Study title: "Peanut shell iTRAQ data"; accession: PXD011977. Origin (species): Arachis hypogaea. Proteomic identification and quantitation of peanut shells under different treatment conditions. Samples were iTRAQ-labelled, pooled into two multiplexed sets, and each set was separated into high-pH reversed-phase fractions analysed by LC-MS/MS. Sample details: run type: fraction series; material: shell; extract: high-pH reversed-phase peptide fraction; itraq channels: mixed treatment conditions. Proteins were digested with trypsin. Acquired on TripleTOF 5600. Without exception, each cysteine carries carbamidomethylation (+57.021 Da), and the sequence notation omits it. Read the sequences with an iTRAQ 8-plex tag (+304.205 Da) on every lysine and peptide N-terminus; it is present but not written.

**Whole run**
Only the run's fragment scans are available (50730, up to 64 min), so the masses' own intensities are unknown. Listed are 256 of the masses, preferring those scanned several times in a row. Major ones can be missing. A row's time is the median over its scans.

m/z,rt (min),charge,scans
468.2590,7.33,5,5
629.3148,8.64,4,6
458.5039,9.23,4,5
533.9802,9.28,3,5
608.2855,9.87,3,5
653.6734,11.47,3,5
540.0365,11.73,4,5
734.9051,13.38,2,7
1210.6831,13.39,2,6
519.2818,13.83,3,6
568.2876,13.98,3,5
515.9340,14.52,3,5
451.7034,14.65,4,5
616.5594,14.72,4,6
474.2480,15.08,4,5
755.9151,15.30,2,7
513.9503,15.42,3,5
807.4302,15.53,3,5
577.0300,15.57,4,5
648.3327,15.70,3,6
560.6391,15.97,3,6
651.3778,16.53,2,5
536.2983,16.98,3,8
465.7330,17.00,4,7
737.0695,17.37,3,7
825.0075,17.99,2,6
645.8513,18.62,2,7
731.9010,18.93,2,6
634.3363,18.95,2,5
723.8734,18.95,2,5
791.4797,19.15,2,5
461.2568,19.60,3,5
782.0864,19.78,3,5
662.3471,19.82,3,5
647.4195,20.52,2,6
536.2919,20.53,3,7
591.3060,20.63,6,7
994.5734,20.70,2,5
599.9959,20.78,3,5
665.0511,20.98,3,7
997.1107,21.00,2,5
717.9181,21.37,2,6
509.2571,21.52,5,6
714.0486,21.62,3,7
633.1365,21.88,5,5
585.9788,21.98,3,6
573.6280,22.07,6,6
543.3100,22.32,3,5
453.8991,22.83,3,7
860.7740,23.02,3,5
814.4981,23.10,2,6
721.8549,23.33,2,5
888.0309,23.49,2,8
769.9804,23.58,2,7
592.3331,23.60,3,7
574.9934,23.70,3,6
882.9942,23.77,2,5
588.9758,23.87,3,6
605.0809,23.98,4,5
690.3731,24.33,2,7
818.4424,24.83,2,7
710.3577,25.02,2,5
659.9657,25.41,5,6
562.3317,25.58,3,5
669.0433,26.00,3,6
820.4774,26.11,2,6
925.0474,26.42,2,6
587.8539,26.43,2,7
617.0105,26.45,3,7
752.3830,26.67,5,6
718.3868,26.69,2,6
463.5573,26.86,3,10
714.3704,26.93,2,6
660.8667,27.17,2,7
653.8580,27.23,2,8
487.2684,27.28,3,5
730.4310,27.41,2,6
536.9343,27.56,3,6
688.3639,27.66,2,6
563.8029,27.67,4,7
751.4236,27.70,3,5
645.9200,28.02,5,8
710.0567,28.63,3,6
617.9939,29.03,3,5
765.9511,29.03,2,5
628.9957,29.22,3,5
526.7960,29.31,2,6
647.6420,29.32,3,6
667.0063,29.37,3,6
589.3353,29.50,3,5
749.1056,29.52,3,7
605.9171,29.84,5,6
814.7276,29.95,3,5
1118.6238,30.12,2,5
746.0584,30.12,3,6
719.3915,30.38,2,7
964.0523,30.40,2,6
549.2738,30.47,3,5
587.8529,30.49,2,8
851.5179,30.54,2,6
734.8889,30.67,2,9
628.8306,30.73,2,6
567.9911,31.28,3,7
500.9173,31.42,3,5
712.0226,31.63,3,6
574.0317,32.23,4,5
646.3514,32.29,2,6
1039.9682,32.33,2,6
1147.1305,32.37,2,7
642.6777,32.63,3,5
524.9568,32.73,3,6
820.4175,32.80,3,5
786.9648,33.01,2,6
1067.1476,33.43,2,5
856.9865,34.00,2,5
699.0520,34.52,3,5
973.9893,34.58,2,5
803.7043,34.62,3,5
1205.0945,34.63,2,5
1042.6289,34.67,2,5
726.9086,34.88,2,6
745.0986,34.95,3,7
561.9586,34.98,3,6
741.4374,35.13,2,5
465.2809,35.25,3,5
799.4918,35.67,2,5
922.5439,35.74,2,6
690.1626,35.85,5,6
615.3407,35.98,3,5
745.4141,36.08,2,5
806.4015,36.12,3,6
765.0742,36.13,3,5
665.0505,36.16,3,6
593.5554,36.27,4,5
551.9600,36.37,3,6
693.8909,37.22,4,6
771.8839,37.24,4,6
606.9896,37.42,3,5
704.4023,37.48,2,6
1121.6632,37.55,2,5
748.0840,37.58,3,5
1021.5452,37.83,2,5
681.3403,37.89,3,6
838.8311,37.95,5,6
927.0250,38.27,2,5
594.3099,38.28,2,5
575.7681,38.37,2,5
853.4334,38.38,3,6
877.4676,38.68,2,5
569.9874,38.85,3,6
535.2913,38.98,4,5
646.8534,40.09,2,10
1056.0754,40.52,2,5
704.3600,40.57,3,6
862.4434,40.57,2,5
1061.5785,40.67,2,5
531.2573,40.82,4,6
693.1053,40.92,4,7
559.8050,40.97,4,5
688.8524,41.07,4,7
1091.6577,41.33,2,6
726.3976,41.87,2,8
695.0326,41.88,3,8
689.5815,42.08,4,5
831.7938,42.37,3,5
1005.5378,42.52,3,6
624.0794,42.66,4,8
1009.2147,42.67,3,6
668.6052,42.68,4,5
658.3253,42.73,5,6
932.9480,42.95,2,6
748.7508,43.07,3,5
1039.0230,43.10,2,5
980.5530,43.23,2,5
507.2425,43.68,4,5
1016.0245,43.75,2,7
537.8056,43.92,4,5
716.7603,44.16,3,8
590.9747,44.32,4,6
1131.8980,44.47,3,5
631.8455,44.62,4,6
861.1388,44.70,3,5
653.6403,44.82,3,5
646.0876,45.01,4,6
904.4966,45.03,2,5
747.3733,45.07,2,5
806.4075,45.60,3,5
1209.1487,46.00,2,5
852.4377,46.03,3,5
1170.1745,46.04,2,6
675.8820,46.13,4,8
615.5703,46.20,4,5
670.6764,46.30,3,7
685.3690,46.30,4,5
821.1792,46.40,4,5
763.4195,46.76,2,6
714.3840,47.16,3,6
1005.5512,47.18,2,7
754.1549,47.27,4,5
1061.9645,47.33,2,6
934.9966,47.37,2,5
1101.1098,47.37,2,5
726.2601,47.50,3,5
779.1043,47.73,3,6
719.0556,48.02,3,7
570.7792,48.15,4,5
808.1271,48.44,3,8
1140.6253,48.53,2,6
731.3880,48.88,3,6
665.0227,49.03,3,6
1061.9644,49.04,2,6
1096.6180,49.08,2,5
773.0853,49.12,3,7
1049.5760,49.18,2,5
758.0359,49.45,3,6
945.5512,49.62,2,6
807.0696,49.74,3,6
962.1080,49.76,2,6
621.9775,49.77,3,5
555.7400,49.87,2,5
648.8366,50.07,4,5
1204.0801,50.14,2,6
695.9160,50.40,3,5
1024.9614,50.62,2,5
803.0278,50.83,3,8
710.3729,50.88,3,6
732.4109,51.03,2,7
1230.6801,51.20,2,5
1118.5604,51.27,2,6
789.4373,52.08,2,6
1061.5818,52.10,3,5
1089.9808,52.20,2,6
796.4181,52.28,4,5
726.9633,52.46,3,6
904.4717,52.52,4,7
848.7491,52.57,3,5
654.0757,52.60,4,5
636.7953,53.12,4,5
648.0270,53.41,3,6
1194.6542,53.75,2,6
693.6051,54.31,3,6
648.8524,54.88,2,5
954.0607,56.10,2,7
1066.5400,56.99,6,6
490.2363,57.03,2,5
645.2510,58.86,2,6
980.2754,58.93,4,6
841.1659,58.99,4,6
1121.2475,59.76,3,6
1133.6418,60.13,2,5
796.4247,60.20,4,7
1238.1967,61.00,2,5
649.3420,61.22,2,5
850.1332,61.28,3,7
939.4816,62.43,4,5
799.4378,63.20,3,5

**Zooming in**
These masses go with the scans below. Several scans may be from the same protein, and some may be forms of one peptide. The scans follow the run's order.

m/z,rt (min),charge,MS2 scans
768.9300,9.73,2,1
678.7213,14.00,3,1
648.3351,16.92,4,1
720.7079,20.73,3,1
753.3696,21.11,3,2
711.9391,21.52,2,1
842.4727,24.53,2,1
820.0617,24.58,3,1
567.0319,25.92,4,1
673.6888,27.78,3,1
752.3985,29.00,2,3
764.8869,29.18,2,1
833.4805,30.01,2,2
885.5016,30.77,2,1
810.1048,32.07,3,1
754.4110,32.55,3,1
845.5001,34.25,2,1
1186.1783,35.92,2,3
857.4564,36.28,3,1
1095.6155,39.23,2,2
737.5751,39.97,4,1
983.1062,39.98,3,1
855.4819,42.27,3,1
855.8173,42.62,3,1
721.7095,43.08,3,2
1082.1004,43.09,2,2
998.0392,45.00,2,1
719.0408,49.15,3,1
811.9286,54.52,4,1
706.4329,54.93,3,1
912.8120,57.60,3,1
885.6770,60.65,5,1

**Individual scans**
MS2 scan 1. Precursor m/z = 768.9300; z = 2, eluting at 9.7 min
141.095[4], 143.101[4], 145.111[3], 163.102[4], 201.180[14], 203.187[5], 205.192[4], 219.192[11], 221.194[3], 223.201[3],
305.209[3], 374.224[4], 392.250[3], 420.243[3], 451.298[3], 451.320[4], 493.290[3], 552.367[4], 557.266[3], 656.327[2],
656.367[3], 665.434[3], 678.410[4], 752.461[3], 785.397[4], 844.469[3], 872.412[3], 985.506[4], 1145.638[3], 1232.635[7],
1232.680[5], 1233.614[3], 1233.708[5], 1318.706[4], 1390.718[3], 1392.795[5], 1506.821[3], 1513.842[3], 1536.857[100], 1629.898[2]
Assignment: STYESITK
Confidence: 0.90
Peak labels: 392.250 = b1 | 451.320 = y1 | 493.290 = b2 | 552.367 = y2 | 656.367 = b3 | 785.397 = b4 | 985.506 = b6 | 1145.638 = y7

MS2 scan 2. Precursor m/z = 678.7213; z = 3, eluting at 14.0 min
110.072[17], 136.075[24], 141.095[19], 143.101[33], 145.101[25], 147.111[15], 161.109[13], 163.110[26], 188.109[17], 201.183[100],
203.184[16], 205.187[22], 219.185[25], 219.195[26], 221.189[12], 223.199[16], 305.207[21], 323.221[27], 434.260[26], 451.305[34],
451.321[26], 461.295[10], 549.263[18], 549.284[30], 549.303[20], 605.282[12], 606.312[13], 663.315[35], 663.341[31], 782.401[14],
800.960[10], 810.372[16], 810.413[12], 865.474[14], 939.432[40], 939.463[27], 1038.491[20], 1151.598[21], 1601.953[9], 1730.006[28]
Assignment: EDGGFEVIKK
Confidence: 0.99
Peak labels: 434.260 = b1 | 451.321 = y1 | 549.284 = b2 | 606.312 = b3 | 663.315 = b4 | 939.432 = b6 | 1038.491 = b7 | 1151.598 = b8

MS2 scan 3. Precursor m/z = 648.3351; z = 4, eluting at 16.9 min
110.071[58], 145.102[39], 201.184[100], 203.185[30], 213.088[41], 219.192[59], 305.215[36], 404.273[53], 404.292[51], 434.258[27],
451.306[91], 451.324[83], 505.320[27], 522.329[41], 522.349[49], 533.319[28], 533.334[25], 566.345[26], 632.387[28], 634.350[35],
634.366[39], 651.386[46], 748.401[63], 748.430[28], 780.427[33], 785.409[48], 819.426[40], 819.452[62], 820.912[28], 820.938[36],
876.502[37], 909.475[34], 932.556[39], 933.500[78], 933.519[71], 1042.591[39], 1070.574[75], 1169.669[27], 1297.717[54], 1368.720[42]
Assignment: SLELEGHVQASNAAVEEAK
Confidence: 0.99
Peak labels: 110.071 = imm H | 451.324 = y1 | 505.320 = b2 | 522.349 = y2 | 634.366 = b3 | 651.386 = y3 | 780.427 = y4 | 785.409 = b12^2 | 820.938 = b13^2 | 876.502 = b5 | 933.519 = b6 | 1070.574 = b7 | 1169.669 = b8 | 1297.717 = b9 | 1368.720 = b10

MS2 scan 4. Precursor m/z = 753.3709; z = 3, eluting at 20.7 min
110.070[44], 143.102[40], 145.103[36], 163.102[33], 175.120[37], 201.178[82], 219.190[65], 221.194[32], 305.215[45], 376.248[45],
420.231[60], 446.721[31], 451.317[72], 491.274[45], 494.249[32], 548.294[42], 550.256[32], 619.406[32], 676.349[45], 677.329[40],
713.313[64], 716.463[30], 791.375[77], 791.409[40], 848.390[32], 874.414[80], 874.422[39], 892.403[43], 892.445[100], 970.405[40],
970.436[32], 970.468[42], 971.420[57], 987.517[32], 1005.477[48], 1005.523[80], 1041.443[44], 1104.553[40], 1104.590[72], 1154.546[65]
Assignment: N[Deamidated]AGQDTIVLAGAEYGSGSSR
Confidence: 0.99
Peak labels: 175.120 = y1 | 491.274 = b2 | 548.294 = b3 | 550.256 = y6 | 676.349 = b4 | 713.313 = y7 | 791.375 = b5 | 874.422 = b6-H2O | 892.445 = b6 | 970.436 = y10 | 987.517 = b7-H2O | 1005.523 = b7 | 1041.443 = y11 | 1104.590 = b8 | 1154.546 = y12

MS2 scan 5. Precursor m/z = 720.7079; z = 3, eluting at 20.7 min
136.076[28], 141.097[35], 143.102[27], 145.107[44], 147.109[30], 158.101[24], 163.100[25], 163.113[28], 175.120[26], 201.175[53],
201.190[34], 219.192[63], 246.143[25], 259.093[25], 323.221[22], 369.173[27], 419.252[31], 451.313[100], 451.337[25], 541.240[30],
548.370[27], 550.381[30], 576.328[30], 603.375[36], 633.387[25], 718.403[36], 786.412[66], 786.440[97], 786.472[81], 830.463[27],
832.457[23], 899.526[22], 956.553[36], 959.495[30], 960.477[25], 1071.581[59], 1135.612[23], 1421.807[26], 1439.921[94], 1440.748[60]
Assignment: NALN[Deamidated]NQLQEYSEK
Confidence: 0.98
Peak labels: 136.076 = imm Y | 419.252 = b1 | 451.313 = y1 | 603.375 = b3 | 718.403 = b4 | 830.463 = y4 | 832.457 = b5 | 959.495 = y5

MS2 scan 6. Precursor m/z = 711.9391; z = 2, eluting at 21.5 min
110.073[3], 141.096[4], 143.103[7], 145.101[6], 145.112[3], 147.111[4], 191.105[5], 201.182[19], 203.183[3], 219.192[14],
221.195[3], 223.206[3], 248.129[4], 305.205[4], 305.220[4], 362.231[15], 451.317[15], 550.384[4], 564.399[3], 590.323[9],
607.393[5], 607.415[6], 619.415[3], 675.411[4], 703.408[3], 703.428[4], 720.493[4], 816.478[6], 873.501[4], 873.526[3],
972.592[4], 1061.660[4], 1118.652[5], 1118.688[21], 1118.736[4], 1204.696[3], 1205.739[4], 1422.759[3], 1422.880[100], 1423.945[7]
Assignment: GPMLLGVK
Confidence: 0.99
Peak labels: 362.231 = b1 | 451.317 = y1 | 550.384 = y2 | 590.323 = b3 | 607.415 = y3 | 675.411 = a4 | 703.408 = b4 | 703.428 = precursor-NH3^2 | 720.493 = y4 | 873.526 = b6 | 972.592 = b7 | 1061.660 = y7

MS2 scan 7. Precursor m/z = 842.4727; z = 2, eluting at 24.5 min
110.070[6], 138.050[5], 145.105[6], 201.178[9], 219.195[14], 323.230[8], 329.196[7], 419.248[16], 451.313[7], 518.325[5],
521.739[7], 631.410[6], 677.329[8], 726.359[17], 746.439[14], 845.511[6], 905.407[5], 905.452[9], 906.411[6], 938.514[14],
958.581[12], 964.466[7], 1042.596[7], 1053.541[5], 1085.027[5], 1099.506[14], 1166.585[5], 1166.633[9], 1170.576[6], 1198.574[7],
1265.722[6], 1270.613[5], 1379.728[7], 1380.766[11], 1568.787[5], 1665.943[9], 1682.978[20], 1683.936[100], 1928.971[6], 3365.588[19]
Assignment: NVIDVIPHYPGR
Confidence: 0.99
Peak labels: 110.070 = imm H | 329.196 = y3 | 419.248 = b1 | 518.325 = b2 | 631.410 = b3 | 726.359 = y6 | 746.439 = b4 | 845.511 = b5 | 938.514 = y8 | 958.581 = b6 | 1053.541 = y9 | 1166.633 = y10 | 1265.722 = y11

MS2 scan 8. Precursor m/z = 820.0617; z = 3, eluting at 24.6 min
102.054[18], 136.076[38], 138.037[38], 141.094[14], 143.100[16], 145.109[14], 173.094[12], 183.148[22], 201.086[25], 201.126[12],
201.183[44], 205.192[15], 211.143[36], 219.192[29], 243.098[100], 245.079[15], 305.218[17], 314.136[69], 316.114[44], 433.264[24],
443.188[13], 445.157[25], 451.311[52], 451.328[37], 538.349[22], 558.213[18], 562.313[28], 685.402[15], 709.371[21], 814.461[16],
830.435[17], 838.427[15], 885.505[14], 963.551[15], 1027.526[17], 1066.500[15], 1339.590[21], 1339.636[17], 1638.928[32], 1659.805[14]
Assignment: QEFEGGNASDYAAEFSK
Confidence: 0.99
Peak labels: 102.054 = imm E | 136.076 = imm Y | 433.264 = b1 | 451.311 = y1 | 538.349 = y2 | 562.313 = b2 | 685.402 = y3 | 709.371 = b3 | 814.461 = y4 | 838.427 = b4 | 885.505 = y5 | 1066.500 = b7 | 1339.590 = b10

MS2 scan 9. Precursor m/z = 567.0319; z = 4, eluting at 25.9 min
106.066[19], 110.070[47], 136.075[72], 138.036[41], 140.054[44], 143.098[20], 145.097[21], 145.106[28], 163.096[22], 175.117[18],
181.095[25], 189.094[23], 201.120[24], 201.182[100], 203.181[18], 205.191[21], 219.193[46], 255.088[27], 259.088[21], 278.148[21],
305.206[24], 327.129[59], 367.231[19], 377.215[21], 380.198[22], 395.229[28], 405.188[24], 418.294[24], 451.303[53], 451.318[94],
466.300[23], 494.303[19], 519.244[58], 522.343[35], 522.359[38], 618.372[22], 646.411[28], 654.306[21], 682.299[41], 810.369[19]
Assignment: none found

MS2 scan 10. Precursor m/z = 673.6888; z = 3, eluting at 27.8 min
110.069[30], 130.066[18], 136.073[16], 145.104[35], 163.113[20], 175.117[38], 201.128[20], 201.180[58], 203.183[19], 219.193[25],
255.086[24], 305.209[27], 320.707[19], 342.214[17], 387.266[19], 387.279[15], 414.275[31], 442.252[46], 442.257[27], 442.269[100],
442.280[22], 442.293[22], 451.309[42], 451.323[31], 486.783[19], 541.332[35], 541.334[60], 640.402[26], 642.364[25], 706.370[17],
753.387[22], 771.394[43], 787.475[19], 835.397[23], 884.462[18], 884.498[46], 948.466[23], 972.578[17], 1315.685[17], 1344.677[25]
Assignment: HVVFGQVLEGM[Oxidation]DIVR
Confidence: 0.99
Peak labels: 110.069 = imm H | 175.117 = y1 | 305.209 = cleaved tag | 320.707 = b3^2 | 387.266 = y3 | 414.275 = a1 | 442.269 = b1 | 486.783 = b6^2 | 541.334 = b2 | 640.402 = b3 | 771.394 = y7-CH4SO | 787.475 = b4 | 835.397 = y7 | 948.466 = y8 | 1315.685 = y12-CH4SO

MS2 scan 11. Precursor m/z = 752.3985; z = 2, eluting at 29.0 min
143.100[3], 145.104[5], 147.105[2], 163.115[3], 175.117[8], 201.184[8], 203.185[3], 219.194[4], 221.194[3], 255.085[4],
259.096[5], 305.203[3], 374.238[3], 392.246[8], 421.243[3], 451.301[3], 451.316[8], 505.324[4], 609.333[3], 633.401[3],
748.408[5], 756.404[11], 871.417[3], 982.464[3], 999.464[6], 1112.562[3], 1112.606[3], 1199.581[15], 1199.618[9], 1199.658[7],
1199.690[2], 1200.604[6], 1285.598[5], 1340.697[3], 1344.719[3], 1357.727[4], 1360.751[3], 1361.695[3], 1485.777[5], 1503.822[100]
Assignment: SIQDFTFVSR
Confidence: 0.99
Peak labels: 175.117 = y1 | 392.246 = b1 | 505.324 = b2 | 609.333 = y5 | 748.408 = b4 | 756.404 = y6 | 871.417 = y7 | 982.464 = y8-NH3 | 999.464 = y8 | 1112.562 = y9

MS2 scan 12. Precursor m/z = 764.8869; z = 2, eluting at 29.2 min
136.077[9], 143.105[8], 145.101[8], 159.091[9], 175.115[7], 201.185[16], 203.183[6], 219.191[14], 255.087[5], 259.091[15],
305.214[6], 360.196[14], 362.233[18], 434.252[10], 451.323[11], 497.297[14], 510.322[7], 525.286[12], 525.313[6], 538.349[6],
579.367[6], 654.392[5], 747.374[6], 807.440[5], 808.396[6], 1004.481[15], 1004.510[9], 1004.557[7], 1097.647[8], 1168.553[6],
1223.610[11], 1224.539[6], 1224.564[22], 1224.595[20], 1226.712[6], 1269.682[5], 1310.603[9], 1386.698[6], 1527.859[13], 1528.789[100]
Assignment: GYPVWFDANR
Confidence: 0.90
Peak labels: 136.077 = imm Y | 159.091 = imm W | 305.214 = cleaved tag | 360.196 = y3 | 362.233 = b1 | 497.297 = a2 | 1004.481 = y8 | 1528.789 = precursor

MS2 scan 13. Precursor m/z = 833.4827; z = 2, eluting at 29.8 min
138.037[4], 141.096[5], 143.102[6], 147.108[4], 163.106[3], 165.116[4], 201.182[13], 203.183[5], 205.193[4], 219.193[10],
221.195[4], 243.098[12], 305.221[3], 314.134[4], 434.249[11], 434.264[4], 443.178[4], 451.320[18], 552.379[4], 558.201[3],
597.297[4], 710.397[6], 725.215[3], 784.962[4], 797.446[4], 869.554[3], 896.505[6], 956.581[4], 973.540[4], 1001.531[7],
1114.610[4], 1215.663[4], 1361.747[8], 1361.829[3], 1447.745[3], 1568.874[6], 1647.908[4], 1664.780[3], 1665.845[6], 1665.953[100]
Assignment: EYLSGFITK
Confidence: 0.99
Peak labels: 434.249 = b1 | 451.320 = y1 | 552.379 = y2 | 710.397 = b3 | 797.446 = b4 | 869.554 = y5 | 956.581 = y6 | 973.540 = a6 | 1001.531 = b6 | 1114.610 = b7 | 1215.663 = b8

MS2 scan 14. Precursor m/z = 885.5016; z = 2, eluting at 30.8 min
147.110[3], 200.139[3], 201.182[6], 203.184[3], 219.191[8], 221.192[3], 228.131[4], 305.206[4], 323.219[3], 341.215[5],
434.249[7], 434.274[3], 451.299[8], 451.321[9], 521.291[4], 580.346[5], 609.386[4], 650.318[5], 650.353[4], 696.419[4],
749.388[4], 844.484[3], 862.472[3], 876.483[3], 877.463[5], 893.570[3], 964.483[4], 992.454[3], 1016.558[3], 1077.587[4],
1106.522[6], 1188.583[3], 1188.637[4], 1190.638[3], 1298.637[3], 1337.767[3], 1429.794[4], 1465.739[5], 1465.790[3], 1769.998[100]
Assignment: ESEVQSLLEK
Confidence: 0.99
Peak labels: 434.249 = b1 | 451.321 = y1 | 521.291 = b2 | 650.318 = b3 | 749.388 = b4 | 877.463 = b5 | 893.570 = y5 | 964.483 = b6 | 1077.587 = b7 | 1190.638 = b8

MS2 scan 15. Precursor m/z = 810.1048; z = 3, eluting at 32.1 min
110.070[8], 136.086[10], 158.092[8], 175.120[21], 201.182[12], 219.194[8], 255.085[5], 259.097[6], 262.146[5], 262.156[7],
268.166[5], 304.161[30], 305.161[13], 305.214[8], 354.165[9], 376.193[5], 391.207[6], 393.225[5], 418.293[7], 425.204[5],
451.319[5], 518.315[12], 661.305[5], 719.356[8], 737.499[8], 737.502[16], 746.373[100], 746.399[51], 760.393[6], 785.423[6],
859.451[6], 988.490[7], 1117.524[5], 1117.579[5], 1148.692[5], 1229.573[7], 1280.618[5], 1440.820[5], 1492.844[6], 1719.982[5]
Assignment: KPSNLYEEVVEIDER
Confidence: 0.99
Peak labels: 158.092 = y1-NH3 | 175.120 = y1 | 304.161 = y2 | 305.214 = cleaved tag | 518.315 = b4^2 | 661.305 = y5 | 737.502 = b1 | 760.393 = y6 | 859.451 = y7 | 988.490 = y8 | 1117.524 = y9 | 1280.618 = y10 | 1440.820 = b7

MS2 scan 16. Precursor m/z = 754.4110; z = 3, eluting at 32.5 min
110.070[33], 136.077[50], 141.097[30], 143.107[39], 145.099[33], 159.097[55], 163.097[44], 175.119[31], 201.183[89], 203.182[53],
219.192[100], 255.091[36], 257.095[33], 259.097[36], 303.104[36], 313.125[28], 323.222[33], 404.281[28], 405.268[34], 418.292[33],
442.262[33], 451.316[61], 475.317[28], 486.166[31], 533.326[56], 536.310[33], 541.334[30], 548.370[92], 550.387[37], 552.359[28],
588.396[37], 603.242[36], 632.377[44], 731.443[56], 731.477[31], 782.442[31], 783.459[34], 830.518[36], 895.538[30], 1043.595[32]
Assignment: VEVVVVDVSAGPEEPK
Confidence: 0.90
Peak labels: 404.281 = b1 | 451.316 = y1 | 533.326 = b2 | 548.370 = y2 | 830.518 = b5

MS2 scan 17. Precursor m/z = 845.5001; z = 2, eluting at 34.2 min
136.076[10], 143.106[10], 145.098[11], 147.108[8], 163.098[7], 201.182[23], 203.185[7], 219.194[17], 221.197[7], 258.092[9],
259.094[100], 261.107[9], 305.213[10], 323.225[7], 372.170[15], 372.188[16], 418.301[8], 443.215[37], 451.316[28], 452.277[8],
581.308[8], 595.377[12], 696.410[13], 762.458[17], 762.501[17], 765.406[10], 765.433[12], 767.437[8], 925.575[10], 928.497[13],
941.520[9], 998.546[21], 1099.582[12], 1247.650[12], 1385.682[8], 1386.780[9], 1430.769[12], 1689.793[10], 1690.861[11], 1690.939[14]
Assignment: FEAIYPTLK
Confidence: 0.98
Peak labels: 136.076 = imm Y | 305.213 = cleaved tag | 451.316 = y1 | 452.277 = b1 | 762.501 = y4 | 765.433 = b4 | 925.575 = y5 | 928.497 = b5

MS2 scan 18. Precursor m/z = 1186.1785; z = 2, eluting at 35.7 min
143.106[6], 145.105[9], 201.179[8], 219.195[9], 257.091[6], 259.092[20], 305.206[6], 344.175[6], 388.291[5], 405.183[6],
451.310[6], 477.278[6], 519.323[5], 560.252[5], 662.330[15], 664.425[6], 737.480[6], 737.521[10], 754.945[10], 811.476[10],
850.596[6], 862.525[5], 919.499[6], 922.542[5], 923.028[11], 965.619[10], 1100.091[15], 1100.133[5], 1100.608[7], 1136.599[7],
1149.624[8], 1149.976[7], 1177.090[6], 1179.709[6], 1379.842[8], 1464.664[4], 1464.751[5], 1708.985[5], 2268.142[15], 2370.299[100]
Assignment: not identified

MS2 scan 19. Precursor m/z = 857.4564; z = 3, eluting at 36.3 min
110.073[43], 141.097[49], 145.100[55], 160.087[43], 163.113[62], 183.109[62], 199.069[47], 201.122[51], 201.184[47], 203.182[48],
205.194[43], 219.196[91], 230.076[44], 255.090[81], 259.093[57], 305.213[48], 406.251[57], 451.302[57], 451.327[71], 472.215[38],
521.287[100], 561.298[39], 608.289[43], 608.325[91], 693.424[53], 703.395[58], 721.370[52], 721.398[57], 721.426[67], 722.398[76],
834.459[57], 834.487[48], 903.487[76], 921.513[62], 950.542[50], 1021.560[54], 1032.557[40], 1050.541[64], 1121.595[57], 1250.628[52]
Assignment: TDSLLSEALSNNAELEQK
Confidence: 0.99
Peak labels: 305.213 = cleaved tag | 451.327 = y1 | 521.287 = b2 | 608.325 = b3 | 703.395 = b4-H2O | 721.398 = b4 | 834.487 = b5 | 921.513 = b6 | 950.542 = y5 | 1032.557 = b7-H2O | 1050.541 = b7 | 1121.595 = b8

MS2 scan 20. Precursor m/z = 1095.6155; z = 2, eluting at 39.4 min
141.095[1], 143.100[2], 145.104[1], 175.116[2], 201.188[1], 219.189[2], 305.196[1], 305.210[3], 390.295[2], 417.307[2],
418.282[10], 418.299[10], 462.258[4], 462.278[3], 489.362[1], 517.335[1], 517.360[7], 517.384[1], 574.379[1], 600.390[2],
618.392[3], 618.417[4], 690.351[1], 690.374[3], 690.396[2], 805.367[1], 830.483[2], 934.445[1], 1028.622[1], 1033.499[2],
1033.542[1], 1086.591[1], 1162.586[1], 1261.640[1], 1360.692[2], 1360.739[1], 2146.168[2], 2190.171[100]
Assignment: IVTPDVVEVEDLDSTVR
Confidence: 0.99
Peak labels: 175.116 = y1 | 305.210 = cleaved tag | 390.295 = a1 | 418.299 = b1 | 462.258 = y4 | 489.362 = a2 | 517.360 = b2 | 600.390 = b3-H2O | 618.417 = b3 | 690.374 = y6 | 830.483 = b5 | 934.445 = y8 | 1028.622 = b7 | 1033.499 = y9 | 1086.591 = precursor-H2O^2 | 1261.640 = y11 | 1360.692 = y12 | 2190.171 = precursor

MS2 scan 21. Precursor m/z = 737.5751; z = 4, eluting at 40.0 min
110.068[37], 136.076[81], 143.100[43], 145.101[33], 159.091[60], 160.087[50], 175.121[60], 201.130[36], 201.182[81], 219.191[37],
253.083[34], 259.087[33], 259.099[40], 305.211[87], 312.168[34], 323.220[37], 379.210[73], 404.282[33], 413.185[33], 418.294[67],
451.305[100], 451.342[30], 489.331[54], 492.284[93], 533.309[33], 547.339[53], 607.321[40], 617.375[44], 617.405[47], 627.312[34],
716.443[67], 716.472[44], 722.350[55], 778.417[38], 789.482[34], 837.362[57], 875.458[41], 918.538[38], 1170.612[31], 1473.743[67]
Assignment: LAQVMASQTADDDDDDDDDDLGFR
Confidence: 0.90
Peak labels: 175.121 = y1 | 305.211 = cleaved tag | 379.210 = y3 | 418.294 = b1 | 489.331 = b2 | 492.284 = y4 | 607.321 = y5 | 716.472 = b4 | 722.350 = y6 | 837.362 = y7 | 918.538 = b6

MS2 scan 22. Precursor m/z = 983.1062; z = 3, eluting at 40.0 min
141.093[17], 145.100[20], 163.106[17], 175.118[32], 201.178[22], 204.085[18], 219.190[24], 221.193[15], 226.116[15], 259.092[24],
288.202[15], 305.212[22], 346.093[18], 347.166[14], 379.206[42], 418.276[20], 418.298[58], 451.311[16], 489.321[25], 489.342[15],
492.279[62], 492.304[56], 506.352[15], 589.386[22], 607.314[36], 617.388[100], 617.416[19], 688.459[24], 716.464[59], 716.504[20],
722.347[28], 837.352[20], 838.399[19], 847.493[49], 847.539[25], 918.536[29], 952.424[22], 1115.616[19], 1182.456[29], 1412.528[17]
Same neutral mass as scan 21, in a different charge state and at about the same time. Recurring here: scan 21's b1, b2, b4, b6, y1, y3, y5 and y6.
Assignment: LAQVMASQTADDDDDDDDDDLGFR
Confidence: 0.99
Peak labels: 175.118 = y1 | 305.212 = cleaved tag | 379.206 = y3 | 418.298 = b1 | 489.342 = b2 | 589.386 = a3 | 607.314 = y5 | 617.388 = b3 | 716.464 = b4 | 722.347 = y6 | 847.493 = b5 | 918.536 = b6 | 1115.616 = b8-H2O | 1182.456 = y10 | 1412.528 = y12

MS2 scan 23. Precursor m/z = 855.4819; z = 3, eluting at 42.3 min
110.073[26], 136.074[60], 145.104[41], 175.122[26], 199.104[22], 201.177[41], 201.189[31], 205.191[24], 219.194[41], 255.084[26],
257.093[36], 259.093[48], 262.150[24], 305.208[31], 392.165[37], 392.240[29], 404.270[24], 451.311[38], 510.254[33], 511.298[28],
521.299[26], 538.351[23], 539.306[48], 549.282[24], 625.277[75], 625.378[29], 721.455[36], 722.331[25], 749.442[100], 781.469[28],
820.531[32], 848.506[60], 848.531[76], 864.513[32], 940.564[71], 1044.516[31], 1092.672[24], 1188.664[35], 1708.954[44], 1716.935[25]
Assignment: SFPLVPPSLDDPITGVSSK
Confidence: 0.99
Peak labels: 305.208 = cleaved tag | 392.240 = b1 | 451.311 = y1 | 510.254 = int. PPSLD | 521.299 = b2-H2O | 538.351 = y2 | 539.306 = b2 | 625.277 = int. PPSLDD | 625.378 = y3 | 749.442 = b4 | 781.469 = y5 | 848.506 = b5 | 864.513 = y6-H2O | 1092.672 = y8 | 1716.935 = y14

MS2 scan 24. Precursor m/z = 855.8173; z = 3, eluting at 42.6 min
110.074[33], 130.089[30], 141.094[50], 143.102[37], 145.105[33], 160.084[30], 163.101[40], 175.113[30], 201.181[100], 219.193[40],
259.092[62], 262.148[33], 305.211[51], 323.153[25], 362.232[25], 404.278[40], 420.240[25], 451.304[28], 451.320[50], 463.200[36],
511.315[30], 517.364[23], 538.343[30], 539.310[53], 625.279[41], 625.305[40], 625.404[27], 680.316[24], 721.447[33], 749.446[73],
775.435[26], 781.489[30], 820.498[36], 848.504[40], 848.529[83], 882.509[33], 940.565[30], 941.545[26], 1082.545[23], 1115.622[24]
Assignment: SFPLVPPSLDDPITGVSSK with an M+1 precursor
Confidence: 0.90
Peak labels: 305.211 = cleaved tag | 451.320 = y1 | 511.315 = a2 | 538.343 = y2 | 539.310 = b2 | 625.279 = int. PPSLDD | 721.447 = a4 | 749.446 = b4 | 848.529 = b5 | 882.509 = y6

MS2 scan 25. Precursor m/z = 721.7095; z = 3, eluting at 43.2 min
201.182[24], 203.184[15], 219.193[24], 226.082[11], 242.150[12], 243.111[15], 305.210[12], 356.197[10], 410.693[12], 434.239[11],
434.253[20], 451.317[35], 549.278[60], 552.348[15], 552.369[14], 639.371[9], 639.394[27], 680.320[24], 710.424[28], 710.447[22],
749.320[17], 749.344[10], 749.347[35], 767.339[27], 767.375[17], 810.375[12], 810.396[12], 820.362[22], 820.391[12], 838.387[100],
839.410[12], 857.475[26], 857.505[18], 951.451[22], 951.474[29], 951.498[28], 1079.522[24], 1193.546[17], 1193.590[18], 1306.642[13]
Assignment: EDMSALQNLFASTK
Confidence: 0.99
Peak labels: 242.150 = int. LQ | 305.210 = cleaved tag | 434.253 = b1 | 451.317 = y1 | 549.278 = b2 | 552.369 = y2 | 639.394 = y3 | 680.320 = b3 | 710.424 = y4 | 749.344 = b4-H2O | 810.396 = a5 | 820.391 = b5-H2O | 838.387 = b5 | 857.505 = y5 | 951.474 = b6 | 1079.522 = b7 | 1193.590 = b8 | 1306.642 = b9

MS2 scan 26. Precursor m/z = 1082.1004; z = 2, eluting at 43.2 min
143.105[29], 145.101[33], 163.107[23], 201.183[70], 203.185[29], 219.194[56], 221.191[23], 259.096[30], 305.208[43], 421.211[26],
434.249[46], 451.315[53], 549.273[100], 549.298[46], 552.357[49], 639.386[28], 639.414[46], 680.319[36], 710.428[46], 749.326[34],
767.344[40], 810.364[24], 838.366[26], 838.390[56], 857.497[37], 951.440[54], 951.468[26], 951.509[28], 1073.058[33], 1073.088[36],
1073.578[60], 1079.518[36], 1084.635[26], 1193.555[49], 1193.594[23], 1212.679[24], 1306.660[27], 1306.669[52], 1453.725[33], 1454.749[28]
Same neutral mass as scan 25, at another charge and at about the same time. Recurring here: that scan's b7, b8, b9, y1, y2, y3, y4 and y5.
Assignment: EDMSALQNLFASTK
Confidence: 0.99
Peak labels: 305.208 = cleaved tag | 434.249 = b1 | 451.315 = y1 | 549.273 = b2 | 552.357 = y2 | 639.386 = y3 | 680.319 = b3 | 710.428 = y4 | 749.326 = b4-H2O | 767.344 = b4 | 838.390 = b5 | 857.497 = y5 | 951.468 = b6 | 1073.088 = precursor-H2O^2 | 1073.578 = precursor-NH3^2 | 1079.518 = b7 | 1084.635 = y7 | 1193.594 = b8 | 1212.679 = y8 | 1306.660 = b9 | 1453.725 = b10

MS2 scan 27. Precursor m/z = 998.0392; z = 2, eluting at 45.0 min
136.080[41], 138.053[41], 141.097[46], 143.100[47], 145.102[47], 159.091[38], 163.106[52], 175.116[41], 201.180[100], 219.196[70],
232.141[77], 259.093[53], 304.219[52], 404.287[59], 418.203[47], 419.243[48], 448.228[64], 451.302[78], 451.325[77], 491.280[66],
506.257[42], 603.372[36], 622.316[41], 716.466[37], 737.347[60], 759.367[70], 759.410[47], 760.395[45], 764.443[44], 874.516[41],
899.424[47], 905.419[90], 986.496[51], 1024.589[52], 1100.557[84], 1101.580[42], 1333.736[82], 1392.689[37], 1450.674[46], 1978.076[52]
Assignment: VQAAFIVSDPVDWSR with an M+1 precursor
Confidence: 0.40
Other possibilities: NFTRSSSIPQANRGR (0.10)
Peak labels under the best match: 159.091 = imm W | 175.116 = y1 | 404.287 = b1 | 448.228 = y3 | 603.372 = b3 | 759.367 = y6

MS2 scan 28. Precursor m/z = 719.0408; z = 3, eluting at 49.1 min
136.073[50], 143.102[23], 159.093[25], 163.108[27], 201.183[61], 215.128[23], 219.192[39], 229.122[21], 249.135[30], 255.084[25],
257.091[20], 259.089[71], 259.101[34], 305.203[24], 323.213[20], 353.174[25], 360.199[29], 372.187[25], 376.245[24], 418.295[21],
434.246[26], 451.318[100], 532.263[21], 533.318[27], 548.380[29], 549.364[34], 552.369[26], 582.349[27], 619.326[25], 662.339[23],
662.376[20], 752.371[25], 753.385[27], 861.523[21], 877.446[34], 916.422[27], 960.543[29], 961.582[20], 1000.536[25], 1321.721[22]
Assignment: no reliable match

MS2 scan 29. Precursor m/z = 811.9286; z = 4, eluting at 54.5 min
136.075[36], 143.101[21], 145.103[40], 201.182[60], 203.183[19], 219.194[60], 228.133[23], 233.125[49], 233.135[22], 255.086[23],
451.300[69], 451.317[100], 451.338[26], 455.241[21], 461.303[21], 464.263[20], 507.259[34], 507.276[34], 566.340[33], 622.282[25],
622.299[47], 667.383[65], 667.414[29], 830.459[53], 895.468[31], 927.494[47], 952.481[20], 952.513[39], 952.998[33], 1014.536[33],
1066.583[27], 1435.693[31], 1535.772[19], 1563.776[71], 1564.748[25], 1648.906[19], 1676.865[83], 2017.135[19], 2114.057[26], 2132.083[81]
Assignment: SDN[Deamidated]STINRLEQLLNLDVSPYTDK
Confidence: 0.95
Peak labels: 136.075 = imm Y | 228.133 = int. IN | 451.317 = y1 | 464.263 = y5^2 | 507.276 = b2 | 566.340 = y2 | 622.299 = b3 | 667.383 = y3 | 830.459 = y4 | 895.468 = b13^2 | 927.494 = y5 | 952.513 = b14^2 | 1014.536 = y6 | 1563.776 = b11 | 1676.865 = b12 | 2114.057 = b16-H2O | 2132.083 = b16

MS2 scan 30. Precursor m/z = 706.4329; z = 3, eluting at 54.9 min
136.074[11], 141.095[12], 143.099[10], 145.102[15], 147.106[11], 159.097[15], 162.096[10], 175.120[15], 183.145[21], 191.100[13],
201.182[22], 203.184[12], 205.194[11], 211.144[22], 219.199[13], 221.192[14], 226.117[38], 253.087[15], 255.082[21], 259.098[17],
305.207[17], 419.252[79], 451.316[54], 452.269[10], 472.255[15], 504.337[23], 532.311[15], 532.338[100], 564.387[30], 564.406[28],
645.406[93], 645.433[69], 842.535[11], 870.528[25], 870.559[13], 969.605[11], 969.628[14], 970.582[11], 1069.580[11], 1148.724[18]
Assignment: NIIPQVPLFNILK
Confidence: 0.99
Peak labels: 211.144 = int. IP | 226.117 = int. PQ | 419.252 = b1 | 451.316 = y1 | 472.255 = int. PLFN | 504.337 = a2 | 532.338 = b2 | 564.406 = y2 | 645.433 = b3 | 842.535 = a5 | 870.528 = b5 | 969.605 = b6 | 1148.724 = y7

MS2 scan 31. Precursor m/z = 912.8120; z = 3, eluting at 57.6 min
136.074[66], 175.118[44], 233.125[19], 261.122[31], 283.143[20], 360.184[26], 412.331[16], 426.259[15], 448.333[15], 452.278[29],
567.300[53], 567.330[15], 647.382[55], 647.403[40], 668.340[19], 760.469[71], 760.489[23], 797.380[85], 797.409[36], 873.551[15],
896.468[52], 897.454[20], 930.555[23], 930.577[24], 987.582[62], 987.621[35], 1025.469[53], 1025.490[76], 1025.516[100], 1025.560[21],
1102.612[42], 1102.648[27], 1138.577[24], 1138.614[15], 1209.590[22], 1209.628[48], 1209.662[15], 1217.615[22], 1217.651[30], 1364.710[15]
Assignment: FDTEVELAYFDN[Deamidated]GGILPYVIR
Confidence: 0.99
Peak labels: 136.074 = imm Y | 175.118 = y1 | 233.125 = int. PY-CO | 261.122 = int. PY | 452.278 = b1 | 567.300 = b2 | 647.382 = y5 | 760.469 = y6 | 797.409 = b4 | 873.551 = y7 | 896.468 = b5 | 930.577 = y8 | 987.582 = y9 | 1025.516 = b6 | 1102.612 = y10 | 1138.577 = b7 | 1209.628 = b8 | 1217.651 = y11 | 1364.710 = y12

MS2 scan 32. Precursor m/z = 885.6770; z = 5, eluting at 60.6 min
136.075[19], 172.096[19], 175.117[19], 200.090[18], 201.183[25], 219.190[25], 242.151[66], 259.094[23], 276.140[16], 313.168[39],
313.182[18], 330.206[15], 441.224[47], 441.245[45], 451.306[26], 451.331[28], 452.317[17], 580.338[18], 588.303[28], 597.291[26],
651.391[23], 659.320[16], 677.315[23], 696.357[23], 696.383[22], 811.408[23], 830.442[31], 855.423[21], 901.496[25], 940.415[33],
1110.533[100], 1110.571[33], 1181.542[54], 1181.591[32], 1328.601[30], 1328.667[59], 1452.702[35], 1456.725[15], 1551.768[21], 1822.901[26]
Assignment: RPASN[Deamidated]M[Oxidation]DPYVVTGLLAETTLLWEPTLEAEALAAQK
Confidence: 0.25
Other possibilities: GHQFYTHHPSPKPQLKANITRQGSFGNNHGR (0.15)
Peak labels under the best match: 136.075 = imm Y | 677.315 = b9^2 | 855.423 = b13^2 | 1452.702 = b10 | 1551.768 = b11

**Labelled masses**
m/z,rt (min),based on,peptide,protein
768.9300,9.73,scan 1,STYESITK,Aconitate hydratase (A0A445E1C3)
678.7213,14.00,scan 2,EDGGFEVIKK,Glutamine synthetase (A0A445DJX1)
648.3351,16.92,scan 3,SLELEGHVQASNAAVEEAK,WIT1/2 N-terminal helical bundle domain-containing protein (A0A445E2K3)
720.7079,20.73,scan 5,NALN[Deamidated]NQLQEYSEK,a variant or close relative of WIT1/2 N-terminal helical bundle domain-containing protein (A0A445E2K3)
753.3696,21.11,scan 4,N[Deamidated]AGQDTIVLAGAEYGSGSSR,Aconitate hydratase (A0A445E1C3)
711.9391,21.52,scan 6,GPMLLGVK,Aconitate hydratase (A0A445E1C3)
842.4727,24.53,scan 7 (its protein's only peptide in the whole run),NVIDVIPHYPGR,Phospholipase A1 (A0A445A4R0) (rests on one peptide)
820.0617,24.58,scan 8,QEFEGGNASDYAAEFSK,5-oxoprolinase (A0A444WYV4)
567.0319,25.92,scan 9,unassigned,-
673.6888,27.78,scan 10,HVVFGQVLEGM[Oxidation]DIVR,peptidylprolyl isomerase (A0A445BDL3)
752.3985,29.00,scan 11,SIQDFTFVSR,Uncharacterized protein (A0A445EXA4)
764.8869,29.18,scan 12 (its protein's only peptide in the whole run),GYPVWFDANR,glycerate dehydrogenase (A0A6B9VGE8) (rests on one peptide)
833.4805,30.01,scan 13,EYLSGFITK,5-oxoprolinase (A0A444WYV4)
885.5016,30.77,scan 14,ESEVQSLLEK,WIT1/2 N-terminal helical bundle domain-containing protein (A0A445E2K3)
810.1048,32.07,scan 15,KPSNLYEEVVEIDER,5-oxoprolinase (A0A444WYV4)
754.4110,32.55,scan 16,VEVVVVDVSAGPEEPK,Uncharacterized protein (A0A445EXA4)
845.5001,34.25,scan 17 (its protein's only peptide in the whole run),FEAIYPTLK,Transmembrane protein (A0A445DLS6) (rests on one peptide)
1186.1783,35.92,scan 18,unassigned,-
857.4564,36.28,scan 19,TDSLLSEALSNNAELEQK,WIT1/2 N-terminal helical bundle domain-containing protein (A0A445E2K3)
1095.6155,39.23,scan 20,IVTPDVVEVEDLDSTVR,Deoxyuridine 5'-triphosphate nucleotidohydrolase (A0A445C6R4)
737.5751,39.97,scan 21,LAQVMASQTADDDDDDDDDDLGFR,peptidylprolyl isomerase (A0A445BDL3)
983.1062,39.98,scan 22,LAQVMASQTADDDDDDDDDDLGFR,peptidylprolyl isomerase (A0A445BDL3)
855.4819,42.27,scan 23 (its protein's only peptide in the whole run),SFPLVPPSLDDPITGVSSK,2-hydroxyisoflavanone dehydratase (A0A6B9VER0) (rests on one peptide)
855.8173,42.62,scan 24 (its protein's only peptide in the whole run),SFPLVPPSLDDPITGVSSK with an M+1 precursor,2-hydroxyisoflavanone dehydratase (A0A6B9VER0) (rests on one peptide)
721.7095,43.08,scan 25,EDMSALQNLFASTK,WIT1/2 N-terminal helical bundle domain-containing protein (A0A445E2K3)
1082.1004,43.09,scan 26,EDMSALQNLFASTK,WIT1/2 N-terminal helical bundle domain-containing protein (A0A445E2K3)
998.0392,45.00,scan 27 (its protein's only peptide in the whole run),VQAAFIVSDPVDWSR with an M+1 precursor (only a guess),"Uncharacterized protein (A0A444Y886), if the peptide is right (rests on one peptide)"
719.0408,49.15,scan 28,unassigned,-
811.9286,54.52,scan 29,SDN[Deamidated]STINRLEQLLNLDVSPYTDK,Glutamine synthetase (A0A445DJX1)
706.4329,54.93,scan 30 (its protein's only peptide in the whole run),NIIPQVPLFNILK,U4/U6.U5 tri-snRNP-associated protein (A0A445CWU3) (rests on one peptide)
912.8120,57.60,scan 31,FDTEVELAYFDN[Deamidated]GGILPYVIR,Aconitate hydratase (A0A445E1C3)
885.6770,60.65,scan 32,RPASN[Deamidated]M[Oxidation]DPYVVTGLLAETTLLWEPTLEAEALAAQK (only a guess),"Glutamine synthetase (A0A445DJX1), if the peptide is right"

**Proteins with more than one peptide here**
- Scans 1, 4, 6 and 31: 4 peptides of Aconitate hydratase (Ahy_A03g015651, A0A445E1C3). These scans cover residues 703-710, 854-873, 879-886 and 961-981 of its 986 residues.
- Scans 2 and 29: 2 peptides of Glutamine synthetase (Ahy_A04g021317, A0A445DJX1). These scans cover residues 56-78 and 319-328 of its 842 residues. Scan 32 may belong here too.
- Scans 3, 5, 14, 19, 25 and 26: 5 peptides of WIT1/2 N-terminal helical bundle domain-containing protein (Ahy_A03g016214, A0A445E2K3) or of its close relatives.
- Scans 8, 13 and 15: 3 peptides of 5-oxoprolinase (Ahy_B10g101217, A0A444WYV4). These scans cover residues 127-141, 256-264 and 602-618 of its 1271 residues.
- Scans 10, 21 and 22: 2 peptides of peptidylprolyl isomerase (Ahy_A09g041695, A0A445BDL3). These scans cover residues 65-88 and 682-696 of its 967 residues.
- Scans 11 and 16: 2 peptides of Uncharacterized protein (Ahy_A01g004804, A0A445EXA4). These scans cover residues 136-161 of its 873 residues.